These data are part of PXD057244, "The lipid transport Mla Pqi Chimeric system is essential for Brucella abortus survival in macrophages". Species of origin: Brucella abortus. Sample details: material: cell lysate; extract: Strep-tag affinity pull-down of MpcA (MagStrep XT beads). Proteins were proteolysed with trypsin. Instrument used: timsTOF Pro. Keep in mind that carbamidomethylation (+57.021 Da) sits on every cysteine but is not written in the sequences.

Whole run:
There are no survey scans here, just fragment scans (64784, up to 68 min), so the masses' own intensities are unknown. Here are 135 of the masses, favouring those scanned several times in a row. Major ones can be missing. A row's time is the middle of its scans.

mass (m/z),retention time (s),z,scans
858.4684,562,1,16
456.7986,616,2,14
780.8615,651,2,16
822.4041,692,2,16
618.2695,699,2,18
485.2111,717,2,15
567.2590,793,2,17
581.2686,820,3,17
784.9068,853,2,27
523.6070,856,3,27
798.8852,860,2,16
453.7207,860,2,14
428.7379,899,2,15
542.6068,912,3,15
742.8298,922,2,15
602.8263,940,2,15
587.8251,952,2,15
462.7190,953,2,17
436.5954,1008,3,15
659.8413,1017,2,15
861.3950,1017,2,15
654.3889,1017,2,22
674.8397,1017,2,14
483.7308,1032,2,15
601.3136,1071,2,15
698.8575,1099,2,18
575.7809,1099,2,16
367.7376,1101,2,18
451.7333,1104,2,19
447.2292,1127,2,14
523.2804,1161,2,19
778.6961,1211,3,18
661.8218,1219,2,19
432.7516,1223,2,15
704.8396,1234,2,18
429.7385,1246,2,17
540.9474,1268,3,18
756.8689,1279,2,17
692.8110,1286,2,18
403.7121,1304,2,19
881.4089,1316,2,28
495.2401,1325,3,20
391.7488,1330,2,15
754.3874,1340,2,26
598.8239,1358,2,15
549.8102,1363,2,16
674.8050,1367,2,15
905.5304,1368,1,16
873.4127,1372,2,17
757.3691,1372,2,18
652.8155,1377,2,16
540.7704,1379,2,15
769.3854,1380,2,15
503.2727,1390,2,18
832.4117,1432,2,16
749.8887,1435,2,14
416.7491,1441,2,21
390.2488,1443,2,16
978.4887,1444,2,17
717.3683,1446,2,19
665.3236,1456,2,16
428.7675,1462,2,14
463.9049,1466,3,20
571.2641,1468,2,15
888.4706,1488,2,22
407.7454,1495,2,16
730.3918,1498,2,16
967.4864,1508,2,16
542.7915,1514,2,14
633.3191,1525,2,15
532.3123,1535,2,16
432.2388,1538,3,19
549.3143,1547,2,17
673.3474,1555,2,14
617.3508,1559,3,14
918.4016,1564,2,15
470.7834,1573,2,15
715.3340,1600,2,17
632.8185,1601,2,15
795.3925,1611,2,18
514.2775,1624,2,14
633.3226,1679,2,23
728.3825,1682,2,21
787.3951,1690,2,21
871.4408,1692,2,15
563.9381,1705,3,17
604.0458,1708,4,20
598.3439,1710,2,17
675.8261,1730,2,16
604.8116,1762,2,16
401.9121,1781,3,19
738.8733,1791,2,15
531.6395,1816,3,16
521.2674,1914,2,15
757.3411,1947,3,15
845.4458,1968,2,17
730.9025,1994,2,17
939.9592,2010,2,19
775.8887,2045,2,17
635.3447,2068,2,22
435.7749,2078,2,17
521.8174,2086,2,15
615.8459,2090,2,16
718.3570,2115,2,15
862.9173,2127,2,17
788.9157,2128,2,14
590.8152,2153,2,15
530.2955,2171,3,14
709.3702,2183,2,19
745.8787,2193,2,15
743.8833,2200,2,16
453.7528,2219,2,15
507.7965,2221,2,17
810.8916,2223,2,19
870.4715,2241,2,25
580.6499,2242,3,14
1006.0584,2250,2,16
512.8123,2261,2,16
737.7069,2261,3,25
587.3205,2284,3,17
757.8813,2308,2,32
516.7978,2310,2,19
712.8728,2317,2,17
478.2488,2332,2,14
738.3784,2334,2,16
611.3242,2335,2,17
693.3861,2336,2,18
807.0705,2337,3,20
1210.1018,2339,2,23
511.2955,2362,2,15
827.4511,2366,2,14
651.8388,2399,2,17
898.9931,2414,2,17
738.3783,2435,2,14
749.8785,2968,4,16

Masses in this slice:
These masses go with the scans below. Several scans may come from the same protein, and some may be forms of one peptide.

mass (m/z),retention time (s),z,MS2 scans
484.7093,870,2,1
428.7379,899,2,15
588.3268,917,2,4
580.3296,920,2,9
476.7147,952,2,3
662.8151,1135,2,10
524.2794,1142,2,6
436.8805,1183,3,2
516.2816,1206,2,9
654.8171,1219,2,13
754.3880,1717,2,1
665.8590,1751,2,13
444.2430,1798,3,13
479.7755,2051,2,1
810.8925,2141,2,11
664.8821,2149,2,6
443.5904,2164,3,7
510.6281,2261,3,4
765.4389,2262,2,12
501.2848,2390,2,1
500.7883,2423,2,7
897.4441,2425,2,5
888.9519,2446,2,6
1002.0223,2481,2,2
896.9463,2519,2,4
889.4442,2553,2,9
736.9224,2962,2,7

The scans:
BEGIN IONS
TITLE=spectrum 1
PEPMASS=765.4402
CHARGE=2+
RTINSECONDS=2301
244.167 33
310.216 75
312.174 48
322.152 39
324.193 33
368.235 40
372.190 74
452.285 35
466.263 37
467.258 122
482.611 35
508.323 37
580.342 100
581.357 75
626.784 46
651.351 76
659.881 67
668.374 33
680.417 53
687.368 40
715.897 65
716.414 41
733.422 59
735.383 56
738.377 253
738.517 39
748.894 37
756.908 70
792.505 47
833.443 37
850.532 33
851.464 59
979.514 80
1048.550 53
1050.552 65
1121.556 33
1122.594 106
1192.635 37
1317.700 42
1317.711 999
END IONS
Fragment matches: {"y4+": 466.26, "y6+": 651.35, "y7+": 738.38, "y8+": 851.46, "y9+": 979.51, "y10+": 1050.55, "y13+": 1317.71, "y14++": 715.90, "b3+": 310.22, "b8+": 792.51, "y8-H2O+": 833.44, "internal PVAAQ": 467.26, "internal PVAAQL": 580.34}
Interpretation: VLPVAAQLSGQYGVK
Conf.: confident
Source protein: Malate dehydrogenase (mdh, Q57AX1)

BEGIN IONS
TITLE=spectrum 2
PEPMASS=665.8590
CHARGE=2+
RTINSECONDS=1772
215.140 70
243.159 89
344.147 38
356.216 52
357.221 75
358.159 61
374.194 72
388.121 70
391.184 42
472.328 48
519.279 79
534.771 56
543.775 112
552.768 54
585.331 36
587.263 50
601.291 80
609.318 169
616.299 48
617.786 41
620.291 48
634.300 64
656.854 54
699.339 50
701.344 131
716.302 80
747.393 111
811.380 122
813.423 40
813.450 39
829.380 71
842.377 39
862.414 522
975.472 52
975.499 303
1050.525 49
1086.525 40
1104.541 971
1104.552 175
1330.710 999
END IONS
Fragment matches: {"y3+": 391.18, "y4+": 519.28, "y5+": 634.30, "y6+": 747.39, "y6++": 374.19, "y7+": 862.41, "y8+": 975.50, "y9+": 1104.54, "y9++": 552.77, "y10++": 609.32, "b3+": 356.22, "y5-H2O+": 616.30, "y9-H2O+": 1086.53, "y9-H2O++": 543.78, "precursor-H2O++": 656.85, "precursor+": 1330.71, "internal DLD": 344.15, "internal EID": 358.16}
Interpretation: IIEIDLDKDEK
Conf.: confident
Source protein: Malate dehydrogenase (mdh, Q57AX1)

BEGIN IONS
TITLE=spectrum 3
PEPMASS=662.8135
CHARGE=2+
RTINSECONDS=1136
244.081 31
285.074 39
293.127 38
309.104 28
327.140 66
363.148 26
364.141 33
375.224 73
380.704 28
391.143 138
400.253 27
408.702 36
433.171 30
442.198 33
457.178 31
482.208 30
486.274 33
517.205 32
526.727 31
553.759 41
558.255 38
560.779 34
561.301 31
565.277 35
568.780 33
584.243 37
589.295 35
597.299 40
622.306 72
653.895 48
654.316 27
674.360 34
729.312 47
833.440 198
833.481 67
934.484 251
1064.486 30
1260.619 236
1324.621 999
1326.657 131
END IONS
Fragment matches: {"y3+": 375.22, "y7+": 833.44, "y8+": 934.48, "y9++": 560.78, "y10++": 589.30, "b3+": 391.14, "a3+": 363.15, "precursor+": 1324.62}
Interpretation: M[+15.9949]GWTSQDKLDK
Conf.: confident
Source protein: Malate dehydrogenase (mdh, Q57AX1)

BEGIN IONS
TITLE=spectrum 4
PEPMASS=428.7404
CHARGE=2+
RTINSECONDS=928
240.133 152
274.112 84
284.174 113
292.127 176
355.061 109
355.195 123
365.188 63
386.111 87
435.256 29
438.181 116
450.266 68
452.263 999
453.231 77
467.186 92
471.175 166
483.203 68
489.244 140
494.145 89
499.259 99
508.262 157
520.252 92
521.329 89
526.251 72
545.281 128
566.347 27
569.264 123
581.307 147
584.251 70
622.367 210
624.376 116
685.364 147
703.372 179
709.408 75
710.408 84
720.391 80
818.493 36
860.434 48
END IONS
Fragment matches: {"y2+": 284.17, "y4+": 452.26, "y6+": 622.37, "y7+": 709.41, "b3+": 292.13}
Interpretation: FSGLPAHK
Conf.: confident
Source protein: Malate dehydrogenase (mdh, Q57AX1)

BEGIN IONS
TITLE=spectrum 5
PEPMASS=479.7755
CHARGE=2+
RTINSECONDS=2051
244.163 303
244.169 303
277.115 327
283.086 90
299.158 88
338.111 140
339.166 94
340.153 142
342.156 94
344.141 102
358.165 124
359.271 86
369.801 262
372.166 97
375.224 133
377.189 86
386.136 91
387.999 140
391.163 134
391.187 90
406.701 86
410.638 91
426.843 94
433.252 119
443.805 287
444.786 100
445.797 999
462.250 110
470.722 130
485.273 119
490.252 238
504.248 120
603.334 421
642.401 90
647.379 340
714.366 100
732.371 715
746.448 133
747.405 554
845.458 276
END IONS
Relative to scan 2, this peptide measures about 372.17 Da lighter. Shifted by that mass: scan 2's y6+ to 375.22 (y3+ here), y7+ to 490.25 (y4+ here), y8+ to 603.33 (y5+ here), y9+ to 732.37 (y6+ here).
Fragment matches: {"y3+": 375.22, "y4+": 490.25, "y5+": 603.33, "y6+": 732.37, "y7+": 845.46, "y6-H2O+": 714.37}
Interpretation: IIEIDLDK
Conf.: confident
Source protein: Malate dehydrogenase (mdh, Q57AX1)

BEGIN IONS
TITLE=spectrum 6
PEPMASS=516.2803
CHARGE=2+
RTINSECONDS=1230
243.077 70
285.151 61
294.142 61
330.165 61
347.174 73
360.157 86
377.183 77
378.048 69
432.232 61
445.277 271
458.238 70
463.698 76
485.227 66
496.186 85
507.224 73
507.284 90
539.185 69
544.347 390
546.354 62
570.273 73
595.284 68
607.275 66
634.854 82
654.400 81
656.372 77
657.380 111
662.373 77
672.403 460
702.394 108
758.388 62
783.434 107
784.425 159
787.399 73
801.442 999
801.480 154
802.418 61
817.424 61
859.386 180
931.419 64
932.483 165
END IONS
Fragment matches: {"y5+": 445.28, "y6+": 544.35, "y7+": 672.40, "y8+": 801.44, "y9+": 932.48, "b3+": 360.16, "y8-H2O+": 783.43, "y8-NH3+": 784.43, "y9-NH3++": 458.24}
Interpretation: VMEQVGAGIK
Conf.: confident
Source protein: Malate dehydrogenase (mdh, Q57AX1)

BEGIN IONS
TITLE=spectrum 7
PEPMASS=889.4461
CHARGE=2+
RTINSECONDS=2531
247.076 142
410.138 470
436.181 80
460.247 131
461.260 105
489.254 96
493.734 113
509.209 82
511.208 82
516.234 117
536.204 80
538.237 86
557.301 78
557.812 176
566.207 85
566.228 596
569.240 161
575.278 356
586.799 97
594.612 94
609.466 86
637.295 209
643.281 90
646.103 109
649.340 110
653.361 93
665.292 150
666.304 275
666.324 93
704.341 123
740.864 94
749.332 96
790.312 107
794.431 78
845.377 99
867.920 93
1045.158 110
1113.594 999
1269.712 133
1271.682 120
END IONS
Fragment matches: {"y4+": 460.25, "y5+": 575.28, "y11+": 1113.59, "y11++": 557.30, "b2+": 247.08, "b3+": 410.14, "b4+": 509.21, "b5+": 566.23, "b6+": 665.29, "b8-H2O+": 845.38, "a5+": 538.24}
Interpretation: DMYVGVPTVIGAN[+0.9840]GVER
Conf.: fairly confident
Source protein: Malate dehydrogenase (mdh, Q57AX1)

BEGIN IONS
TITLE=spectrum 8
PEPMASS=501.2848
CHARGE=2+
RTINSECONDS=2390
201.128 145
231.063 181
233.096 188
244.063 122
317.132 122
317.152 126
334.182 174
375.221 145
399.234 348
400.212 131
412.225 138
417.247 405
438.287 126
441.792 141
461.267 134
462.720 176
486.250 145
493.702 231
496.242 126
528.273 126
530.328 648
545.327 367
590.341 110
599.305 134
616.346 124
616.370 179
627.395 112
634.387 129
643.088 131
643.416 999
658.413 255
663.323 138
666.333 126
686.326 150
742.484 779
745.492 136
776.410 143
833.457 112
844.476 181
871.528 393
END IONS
Fragment matches: {"y3+": 375.22, "y5+": 545.33, "y6+": 658.41, "b2+": 231.06, "b5-H2O+": 496.24}
Interpretation: DDLLGIN[+0.9840]LK
Conf.: tentative
Source protein: Malate dehydrogenase (mdh, Q57AX1), if the peptide is right

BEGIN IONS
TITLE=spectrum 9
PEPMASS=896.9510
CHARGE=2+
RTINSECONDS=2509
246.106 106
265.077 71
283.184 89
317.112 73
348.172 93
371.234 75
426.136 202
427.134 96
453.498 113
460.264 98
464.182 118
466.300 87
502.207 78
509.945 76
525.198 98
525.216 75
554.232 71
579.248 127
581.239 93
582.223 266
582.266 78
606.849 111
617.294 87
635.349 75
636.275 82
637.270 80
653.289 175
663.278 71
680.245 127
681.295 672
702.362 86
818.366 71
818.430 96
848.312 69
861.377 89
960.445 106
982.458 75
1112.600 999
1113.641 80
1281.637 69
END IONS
Fragment matches: {"y7+": 702.36, "y11+": 1112.60, "b3+": 426.14, "b4+": 525.20, "b5+": 582.22, "b6+": 681.30, "b6-CH4SO+": 617.29, "b6-H2O+": 663.28, "b8-H2O+": 861.38, "b9-H2O+": 960.45, "a5+": 554.23}
Interpretation: DM[+15.9949]YVGVPTVIGANGVER
Conf.: fairly confident
Source protein: Malate dehydrogenase (mdh, Q57AX1)

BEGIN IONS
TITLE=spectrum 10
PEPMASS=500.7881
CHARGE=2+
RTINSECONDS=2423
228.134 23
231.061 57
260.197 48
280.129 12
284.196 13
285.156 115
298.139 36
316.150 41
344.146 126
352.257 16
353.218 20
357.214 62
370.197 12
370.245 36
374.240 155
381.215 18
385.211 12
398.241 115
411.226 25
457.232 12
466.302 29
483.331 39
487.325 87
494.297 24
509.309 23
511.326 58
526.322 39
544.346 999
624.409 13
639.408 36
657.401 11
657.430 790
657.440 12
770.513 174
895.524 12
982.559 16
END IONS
Fragment matches: {"y2+": 260.20, "y3+": 374.24, "y4+": 487.33, "y5+": 544.35, "y6+": 657.43, "y7+": 770.51, "b2+": 231.06, "b3+": 344.15, "b4+": 457.23, "y3-NH3+": 357.21, "a3+": 316.15, "internal IN": 228.13, "internal LLG": 284.20, "internal GIN": 285.16, "internal LGIN": 398.24}
Interpretation: DDLLGINLK
Conf.: confident
Source protein: Malate dehydrogenase (mdh, Q57AX1)

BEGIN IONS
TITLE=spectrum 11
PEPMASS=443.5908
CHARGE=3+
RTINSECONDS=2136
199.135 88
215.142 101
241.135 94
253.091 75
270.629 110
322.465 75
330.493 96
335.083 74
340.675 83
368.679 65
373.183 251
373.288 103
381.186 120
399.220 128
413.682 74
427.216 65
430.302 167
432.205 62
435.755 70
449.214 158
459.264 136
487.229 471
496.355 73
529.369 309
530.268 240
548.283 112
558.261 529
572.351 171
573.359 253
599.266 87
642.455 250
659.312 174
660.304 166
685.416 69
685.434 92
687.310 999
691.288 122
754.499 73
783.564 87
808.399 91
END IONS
Fragment matches: {"y3+": 373.29, "y4+": 430.30, "y5+": 529.37, "y6+": 642.46, "b3+": 373.18, "b5+": 487.23, "b6+": 558.26, "b7+": 687.31, "b6-H2O++": 270.63, "a6+": 530.27, "a7+": 659.31}
Interpretation: TRDGGAEIVGLLK
Conf.: confident
Source protein: Malate dehydrogenase (mdh, Q57AX1)

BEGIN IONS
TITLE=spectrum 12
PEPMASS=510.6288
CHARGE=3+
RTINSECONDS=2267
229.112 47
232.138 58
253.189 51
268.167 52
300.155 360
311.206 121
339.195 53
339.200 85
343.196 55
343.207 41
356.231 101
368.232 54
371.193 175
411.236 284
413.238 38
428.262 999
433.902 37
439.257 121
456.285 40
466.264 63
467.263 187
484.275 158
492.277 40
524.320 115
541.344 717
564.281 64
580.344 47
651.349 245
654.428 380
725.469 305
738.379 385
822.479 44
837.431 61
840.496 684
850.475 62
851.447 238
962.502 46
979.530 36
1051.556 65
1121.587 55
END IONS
Same neutral mass as scan 1, at another charge. Recurring here: scan 1's y4+, y6+, y7+, y8+ and y9+.
Fragment matches: {"y4+": 466.26, "y6+": 651.35, "y7+": 738.38, "y8+": 851.45, "y9+": 979.53, "y11+": 1121.59, "y9-NH3+": 962.50}
Interpretation: VLPVAAQLSGQYGVK
Conf.: fairly confident
Source protein: Malate dehydrogenase (mdh, Q57AX1)

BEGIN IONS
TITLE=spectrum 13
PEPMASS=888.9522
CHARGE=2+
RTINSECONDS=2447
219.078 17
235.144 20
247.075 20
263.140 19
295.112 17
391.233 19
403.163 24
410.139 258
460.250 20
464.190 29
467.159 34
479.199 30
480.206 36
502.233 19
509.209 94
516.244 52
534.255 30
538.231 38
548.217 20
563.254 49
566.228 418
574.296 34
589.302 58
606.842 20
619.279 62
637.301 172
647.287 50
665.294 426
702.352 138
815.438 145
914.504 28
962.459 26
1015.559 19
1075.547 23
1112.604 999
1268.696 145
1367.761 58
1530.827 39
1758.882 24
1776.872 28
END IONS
Compared with scan 7, the neutral mass is about 0.99 Da lighter. The peaks in common include that scan's b2+, b3+, b4+, b5+, b6+ and y4+. Moved by the same mass: scan 7's y5+ to 574.30, y11+ to 1112.60.
Fragment matches: {"y4+": 460.25, "y5+": 574.30, "y7+": 702.35, "y8+": 815.44, "y9+": 914.50, "y10+": 1015.56, "y11+": 1112.60, "y13+": 1268.70, "y14+": 1367.76, "y15+": 1530.83, "b2+": 247.08, "b3+": 410.14, "b4+": 509.21, "b5+": 566.23, "b6+": 665.29, "b9+": 962.46, "b10+": 1075.55, "b5-H2O+": 548.22, "b6-H2O+": 647.29, "a2+": 219.08, "a5+": 538.23, "a6+": 637.30, "internal YV-CO": 235.14, "internal YV": 263.14, "internal MY": 295.11}
Interpretation: DMYVGVPTVIGANGVER
Conf.: confident
Source protein: Malate dehydrogenase (mdh, Q57AX1)

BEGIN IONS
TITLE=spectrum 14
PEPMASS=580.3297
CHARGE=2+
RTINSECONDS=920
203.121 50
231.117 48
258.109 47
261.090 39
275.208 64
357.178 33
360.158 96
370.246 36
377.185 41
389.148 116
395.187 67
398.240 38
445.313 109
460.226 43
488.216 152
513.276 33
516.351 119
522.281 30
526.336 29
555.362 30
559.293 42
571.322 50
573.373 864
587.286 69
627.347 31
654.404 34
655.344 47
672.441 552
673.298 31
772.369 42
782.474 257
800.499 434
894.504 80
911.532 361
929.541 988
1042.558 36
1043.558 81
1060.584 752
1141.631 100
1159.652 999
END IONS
Against scan 6, the neutral mass is about 128.10 Da heavier. Recurring here: that scan's b3+. Shifted by that mass: scan 6's y5+ to 573.37 (y6+ here), y6+ to 672.44 (y7+ here), y7+ to 800.50 (y8+ here), y8+ to 929.54 (y9+ here), y9+ to 1060.58 (y10+ here).
Fragment matches: {"y2+": 275.21, "y4+": 445.31, "y5+": 516.35, "y6+": 573.37, "y7+": 672.44, "y8+": 800.50, "y9+": 929.54, "y10+": 1060.58, "b2+": 231.12, "b3+": 360.16, "b4+": 488.22, "b5+": 587.29, "b8+": 772.37, "y9-H2O+": 911.53, "y10-NH3+": 1043.56, "y10-NH3++": 522.28, "a2+": 203.12, "a4+": 460.23, "a5+": 559.29, "precursor-H2O++": 571.32, "precursor+": 1159.65, "internal EQ": 258.11, "internal ME": 261.09, "internal EQV": 357.18, "internal AGIK": 370.25, "internal MEQ": 389.15}
Interpretation: VMEQVGAGIKK
Conf.: confident
Source protein: Malate dehydrogenase (mdh, Q57AX1)

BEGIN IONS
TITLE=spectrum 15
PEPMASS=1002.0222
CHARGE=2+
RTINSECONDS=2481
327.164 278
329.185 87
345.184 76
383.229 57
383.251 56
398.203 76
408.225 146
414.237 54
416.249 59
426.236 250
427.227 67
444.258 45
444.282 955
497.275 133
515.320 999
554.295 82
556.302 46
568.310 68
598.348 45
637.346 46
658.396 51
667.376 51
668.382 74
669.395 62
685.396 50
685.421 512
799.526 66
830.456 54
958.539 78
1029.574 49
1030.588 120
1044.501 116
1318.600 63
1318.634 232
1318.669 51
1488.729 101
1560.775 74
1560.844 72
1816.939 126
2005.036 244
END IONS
Fragment matches: {"y4+": 444.28, "y5+": 515.32, "y7+": 685.42, "y9+": 958.54, "y10+": 1029.57, "y12+": 1318.63, "y18+": 1816.94, "b8+": 685.40, "b13+": 1318.60, "b15+": 1488.73, "b4-H2O+": 327.16, "b5-H2O+": 426.24, "b6-H2O+": 497.28, "b7-H2O+": 554.30, "b8-H2O+": 667.38, "internal ASVA": 329.19}
Interpretation: SVASVAGLCEACIGIAPSLK
Conf.: fairly confident
Source protein: Malate dehydrogenase (mdh, Q57AX1)

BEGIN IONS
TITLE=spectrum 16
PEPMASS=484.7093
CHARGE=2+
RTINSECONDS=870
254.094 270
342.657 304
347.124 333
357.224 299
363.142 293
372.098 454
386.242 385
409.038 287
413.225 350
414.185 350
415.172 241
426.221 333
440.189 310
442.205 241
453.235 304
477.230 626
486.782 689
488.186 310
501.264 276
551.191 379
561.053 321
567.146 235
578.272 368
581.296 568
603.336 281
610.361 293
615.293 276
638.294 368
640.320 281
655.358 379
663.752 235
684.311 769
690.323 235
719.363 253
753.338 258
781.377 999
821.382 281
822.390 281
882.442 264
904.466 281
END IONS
Fragment matches: {"y4+": 477.23, "y5+": 578.27, "y7+": 821.38, "a3+": 363.14, "y7+ M+1": 822.39}
Interpretation: M[+15.9949]GWTSQDK
Conf.: fairly confident
Source protein: Malate dehydrogenase (mdh, Q57AX1)

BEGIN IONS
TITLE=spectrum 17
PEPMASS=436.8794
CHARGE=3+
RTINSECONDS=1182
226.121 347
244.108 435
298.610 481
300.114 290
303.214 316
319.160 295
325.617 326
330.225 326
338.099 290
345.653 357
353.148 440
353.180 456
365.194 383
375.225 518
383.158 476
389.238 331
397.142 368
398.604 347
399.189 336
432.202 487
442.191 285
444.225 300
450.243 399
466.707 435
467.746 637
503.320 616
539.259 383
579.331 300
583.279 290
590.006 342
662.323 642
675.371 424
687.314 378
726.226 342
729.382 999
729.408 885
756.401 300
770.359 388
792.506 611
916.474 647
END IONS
Fragment matches: {"y3+": 375.23, "y4+": 503.32, "y8++": 467.75, "y6-NH3+": 729.38, "y6-NH3++": 365.19, "y8-H2O+": 916.47}
Interpretation: MGWTSQDKLDK
Conf.: fairly confident
Source protein: Malate dehydrogenase (mdh, Q57AX1)

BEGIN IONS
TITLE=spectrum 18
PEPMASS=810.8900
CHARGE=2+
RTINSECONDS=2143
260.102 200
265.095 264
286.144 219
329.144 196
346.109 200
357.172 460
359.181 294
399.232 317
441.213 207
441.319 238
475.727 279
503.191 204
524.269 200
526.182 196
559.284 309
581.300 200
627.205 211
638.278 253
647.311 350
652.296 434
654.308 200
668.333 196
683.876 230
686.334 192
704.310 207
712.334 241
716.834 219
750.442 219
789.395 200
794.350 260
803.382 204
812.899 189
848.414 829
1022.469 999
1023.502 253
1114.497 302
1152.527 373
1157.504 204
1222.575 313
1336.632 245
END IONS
Fragment matches: {"y6+": 652.30, "y8+": 848.41, "y10+": 1022.47, "y12+": 1222.58, "y13++": 668.33, "b3+": 286.14, "b7+": 686.33, "y14-H2O++": 716.83, "b6-H2O+": 581.30}
Interpretation: GLDIAESSPVDGFDAK
Conf.: fairly confident
Source protein: Malate dehydrogenase (mdh, Q57AX1)

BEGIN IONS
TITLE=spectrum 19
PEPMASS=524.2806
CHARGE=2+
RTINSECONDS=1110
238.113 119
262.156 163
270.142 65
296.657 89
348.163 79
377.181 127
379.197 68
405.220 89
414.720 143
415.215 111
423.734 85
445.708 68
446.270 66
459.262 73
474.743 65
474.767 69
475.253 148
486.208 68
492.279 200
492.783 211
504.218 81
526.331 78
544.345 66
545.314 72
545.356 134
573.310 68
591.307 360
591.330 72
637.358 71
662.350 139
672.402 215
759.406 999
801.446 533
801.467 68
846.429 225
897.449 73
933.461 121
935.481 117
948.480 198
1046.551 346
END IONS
Compared with scan 6, the neutral mass is about 16.00 Da heavier. Shared peaks include scan 6's y6+, y7+ and y8+. Moved by the same mass: scan 6's y9+ to 948.48.
Fragment matches: {"y6+": 544.35, "y7+": 672.40, "y8+": 801.45, "y9+": 948.48, "y9++": 474.74, "b4+": 504.22, "a3+": 348.16, "precursor-CH4SO++": 492.28, "precursor-CH4SO++ M+1": 492.78}
Interpretation: VM[+15.9949]EQVGAGIK
Conf.: fairly confident
Source protein: Malate dehydrogenase (mdh, Q57AX1)

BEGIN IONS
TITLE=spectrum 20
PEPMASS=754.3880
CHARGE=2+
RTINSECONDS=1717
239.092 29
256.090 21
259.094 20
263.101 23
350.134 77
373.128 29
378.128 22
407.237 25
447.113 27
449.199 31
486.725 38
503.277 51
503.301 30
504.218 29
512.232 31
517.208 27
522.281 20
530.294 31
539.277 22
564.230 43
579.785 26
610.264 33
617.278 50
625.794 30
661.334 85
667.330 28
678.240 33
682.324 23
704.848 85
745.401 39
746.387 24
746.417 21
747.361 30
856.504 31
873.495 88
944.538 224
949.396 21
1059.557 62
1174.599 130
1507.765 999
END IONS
Fragment matches: no assignments
Interpretation: unknown

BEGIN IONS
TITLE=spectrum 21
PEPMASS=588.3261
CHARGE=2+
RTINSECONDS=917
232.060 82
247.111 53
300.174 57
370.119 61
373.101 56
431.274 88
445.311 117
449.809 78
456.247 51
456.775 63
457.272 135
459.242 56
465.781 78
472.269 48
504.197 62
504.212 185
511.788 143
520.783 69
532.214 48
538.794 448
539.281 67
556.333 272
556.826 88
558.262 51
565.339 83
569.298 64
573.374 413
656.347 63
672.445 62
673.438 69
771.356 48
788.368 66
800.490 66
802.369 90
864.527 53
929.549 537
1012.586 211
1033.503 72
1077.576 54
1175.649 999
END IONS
Relative to scan 14, the neutral mass is about 15.99 Da heavier. Shared peaks include that scan's y4+, y6+, y7+, y8+ and y9+. Shifted by that mass: scan 14's b2+ to 247.11, b4+ to 504.21, b8+ to 788.37.
Fragment matches: {"y4+": 445.31, "y6+": 573.37, "y7+": 672.45, "y8+": 800.49, "y9+": 929.55, "y10++": 538.79, "b2+": 247.11, "b4+": 504.21, "b8+": 788.37, "y10-CH4SO+": 1012.59, "b5-CH4SO+": 539.28, "precursor+": 1175.65}
Interpretation: VM[+15.9949]EQVGAGIKK
Conf.: confident
Source protein: Malate dehydrogenase (mdh, Q57AX1)

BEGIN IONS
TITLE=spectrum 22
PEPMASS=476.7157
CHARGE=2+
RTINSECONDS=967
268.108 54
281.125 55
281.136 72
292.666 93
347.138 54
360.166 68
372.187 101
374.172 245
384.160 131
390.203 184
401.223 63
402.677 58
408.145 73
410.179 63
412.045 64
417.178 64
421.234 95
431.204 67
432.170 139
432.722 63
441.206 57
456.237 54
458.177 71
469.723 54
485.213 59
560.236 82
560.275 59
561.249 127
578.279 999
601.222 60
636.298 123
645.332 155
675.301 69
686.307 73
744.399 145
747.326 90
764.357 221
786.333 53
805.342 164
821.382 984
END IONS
Fragment matches: {"y3+": 390.20, "y5+": 578.28, "y6+": 764.36, "y7+": 821.38, "y3-H2O+": 372.19, "y5-H2O+": 560.28, "y5-NH3+": 561.25, "y5-NH3++": 281.13, "y6-NH3+": 747.33, "y6-NH3++": 374.17, "y7-NH3++": 402.68, "b4-H2O+": 458.18, "internal TSQD": 432.17}
Interpretation: MGWTSQDK
Conf.: confident
Source protein: Malate dehydrogenase (mdh, Q57AX1)

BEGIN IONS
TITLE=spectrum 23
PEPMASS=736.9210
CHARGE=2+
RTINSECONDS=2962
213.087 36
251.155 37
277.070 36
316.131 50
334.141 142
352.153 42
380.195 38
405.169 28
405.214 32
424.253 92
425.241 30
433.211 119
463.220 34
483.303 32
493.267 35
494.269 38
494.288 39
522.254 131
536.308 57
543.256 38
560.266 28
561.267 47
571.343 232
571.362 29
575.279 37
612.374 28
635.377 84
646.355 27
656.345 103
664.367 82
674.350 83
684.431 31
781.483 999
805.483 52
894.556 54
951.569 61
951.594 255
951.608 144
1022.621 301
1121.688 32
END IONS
Fragment matches: {"y5+": 571.34, "y6+": 684.43, "y7+": 781.48, "y8+": 894.56, "y9+": 951.59, "y10+": 1022.62, "y11+": 1121.69, "b3+": 352.15, "b5+": 522.25, "b3-H2O+": 334.14, "b4-H2O+": 433.21, "b6-H2O+": 561.27, "b7-H2O+": 674.35, "internal PD": 213.09, "internal PDLV": 425.24, "internal PLPDL": 536.31, "internal PLPDLV": 635.38}
Interpretation: YSTVAGIPLPDLVK
Conf.: confident
Source protein: Malate dehydrogenase (mdh, Q57AX1)

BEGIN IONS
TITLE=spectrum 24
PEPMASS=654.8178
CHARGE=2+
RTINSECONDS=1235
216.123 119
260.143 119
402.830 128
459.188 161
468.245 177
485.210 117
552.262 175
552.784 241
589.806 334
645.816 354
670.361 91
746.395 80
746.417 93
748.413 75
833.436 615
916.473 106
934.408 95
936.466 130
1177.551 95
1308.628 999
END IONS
Fragment matches: {"y6+": 746.40, "y7+": 833.44, "b8+": 934.41, "y8-H2O+": 916.47, "y9-NH3++": 552.26, "b8-NH3++": 459.19, "precursor-H2O++": 645.82, "precursor+": 1308.63}
Interpretation: MGWTSQDKLDK
Conf.: fairly confident
Source protein: Malate dehydrogenase (mdh, Q57AX1)

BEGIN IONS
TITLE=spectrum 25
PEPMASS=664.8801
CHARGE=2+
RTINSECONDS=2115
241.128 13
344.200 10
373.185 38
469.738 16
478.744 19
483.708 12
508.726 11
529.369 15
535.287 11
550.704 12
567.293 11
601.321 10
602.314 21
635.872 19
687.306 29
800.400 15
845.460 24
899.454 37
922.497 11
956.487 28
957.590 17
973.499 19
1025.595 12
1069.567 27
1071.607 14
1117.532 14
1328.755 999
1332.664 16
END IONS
Same neutral mass as scan 11, in a different charge state and at about the same time. Recurring here: that scan's b3+, b7+ and y5+.
Fragment matches: {"y5+": 529.37, "y11+": 1071.61, "b3+": 373.19, "b7+": 687.31, "b8+": 800.40, "b9+": 899.45, "b10+": 956.49, "b10++": 478.74, "b11+": 1069.57, "b11++": 535.29, "b2-NH3+": 241.13, "b10-H2O++": 469.74, "precursor+": 1328.76}
Interpretation: TRDGGAEIVGLLK
Conf.: confident
Source protein: Malate dehydrogenase (mdh, Q57AX1)

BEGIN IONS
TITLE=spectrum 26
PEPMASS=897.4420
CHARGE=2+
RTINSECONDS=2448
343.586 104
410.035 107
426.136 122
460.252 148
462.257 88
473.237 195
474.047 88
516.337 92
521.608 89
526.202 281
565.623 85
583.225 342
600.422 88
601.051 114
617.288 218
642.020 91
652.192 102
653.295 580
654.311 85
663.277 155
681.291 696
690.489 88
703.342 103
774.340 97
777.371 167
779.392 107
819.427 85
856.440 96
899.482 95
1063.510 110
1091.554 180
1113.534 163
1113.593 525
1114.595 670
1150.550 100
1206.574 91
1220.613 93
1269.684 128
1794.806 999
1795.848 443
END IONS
Against scan 9, the neutral mass is about 0.98 Da heavier. Recurring here: that scan's b3+ and b6+. Shifted by that mass: that scan's y7+ to 703.34, y11+ to 1113.59.
Fragment matches: {"y4+": 460.25, "y7+": 703.34, "y11+": 1113.59, "y13+": 1269.68, "b3+": 426.14, "b6+": 681.29, "b10+": 1091.55, "b6-H2O+": 663.28, "a6+": 653.30, "y11+ M+1": 1114.60}
Interpretation: DM[+15.9949]YVGVPTVIGAN[+0.9840]GVER
Conf.: leaning
Source protein: Malate dehydrogenase (mdh, Q57AX1), if the peptide is right

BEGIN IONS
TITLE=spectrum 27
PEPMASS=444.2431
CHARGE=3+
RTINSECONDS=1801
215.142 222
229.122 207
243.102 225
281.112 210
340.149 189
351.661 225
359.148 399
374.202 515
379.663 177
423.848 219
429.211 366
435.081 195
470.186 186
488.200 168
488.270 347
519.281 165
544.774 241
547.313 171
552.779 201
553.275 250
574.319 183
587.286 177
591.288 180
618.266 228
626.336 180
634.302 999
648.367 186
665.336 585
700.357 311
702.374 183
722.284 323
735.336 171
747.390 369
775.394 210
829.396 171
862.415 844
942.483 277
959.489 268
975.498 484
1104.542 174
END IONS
The same neutral mass as scan 2, in a different charge state and at about the same time. The peaks in common include that scan's y4+, y5+, y6+, y6++, y7+, y8+, y9+ and y9++.
Fragment matches: {"y4+": 519.28, "y5+": 634.30, "y6+": 747.39, "y6++": 374.20, "y7+": 862.42, "y8+": 975.50, "y9+": 1104.54, "y9++": 552.78, "internal DKDE": 488.20}
Interpretation: IIEIDLDKDEK
Conf.: confident
Source protein: Malate dehydrogenase (mdh, Q57AX1)

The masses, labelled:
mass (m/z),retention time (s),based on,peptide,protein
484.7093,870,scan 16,M[+15.9949]GWTSQDK,mdh
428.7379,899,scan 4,FSGLPAHK,mdh
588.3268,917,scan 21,VM[+15.9949]EQVGAGIKK,mdh
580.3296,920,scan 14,VMEQVGAGIKK,mdh
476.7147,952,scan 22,MGWTSQDK,mdh
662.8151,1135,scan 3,M[+15.9949]GWTSQDKLDK,mdh
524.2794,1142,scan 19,VM[+15.9949]EQVGAGIK,mdh
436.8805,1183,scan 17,MGWTSQDKLDK,mdh
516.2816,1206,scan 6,VMEQVGAGIK,mdh
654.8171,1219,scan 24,MGWTSQDKLDK,mdh
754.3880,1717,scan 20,unassigned,-
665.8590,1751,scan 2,IIEIDLDKDEK,mdh
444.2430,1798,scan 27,IIEIDLDKDEK,mdh
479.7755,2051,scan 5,IIEIDLDK,mdh
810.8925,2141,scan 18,GLDIAESSPVDGFDAK,mdh
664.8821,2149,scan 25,TRDGGAEIVGLLK,mdh
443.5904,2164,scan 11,TRDGGAEIVGLLK,mdh
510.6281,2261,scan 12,VLPVAAQLSGQYGVK,mdh
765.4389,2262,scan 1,VLPVAAQLSGQYGVK,mdh
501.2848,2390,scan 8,DDLLGIN[+0.9840]LK (uncertain),"mdh, if the peptide is right"
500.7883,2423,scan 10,DDLLGINLK,mdh
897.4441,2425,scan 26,DM[+15.9949]YVGVPTVIGAN[+0.9840]GVER (uncertain),"mdh, if the peptide is right"
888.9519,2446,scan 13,DMYVGVPTVIGANGVER,mdh
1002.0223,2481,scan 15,SVASVAGLCEACIGIAPSLK,mdh
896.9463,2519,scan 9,DM[+15.9949]YVGVPTVIGANGVER,mdh
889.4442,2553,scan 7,DMYVGVPTVIGAN[+0.9840]GVER,mdh
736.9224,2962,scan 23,YSTVAGIPLPDLVK,mdh

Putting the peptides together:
- Scans 1, 2, 3, 4, 5, 6, 7, 9, 10, 11, 12, 13, 14, 15, 16, 17, 18, 19, 21, 22, 23, 24, 25 and 27: 14 peptides of Malate dehydrogenase (mdh, Q57AX1). These scans cover residues 44-59, 90-109, 133-140, 186-210, 215-227, 253-295 and 301-320 of its 320 residues. Scans 8 and 26 may belong here too.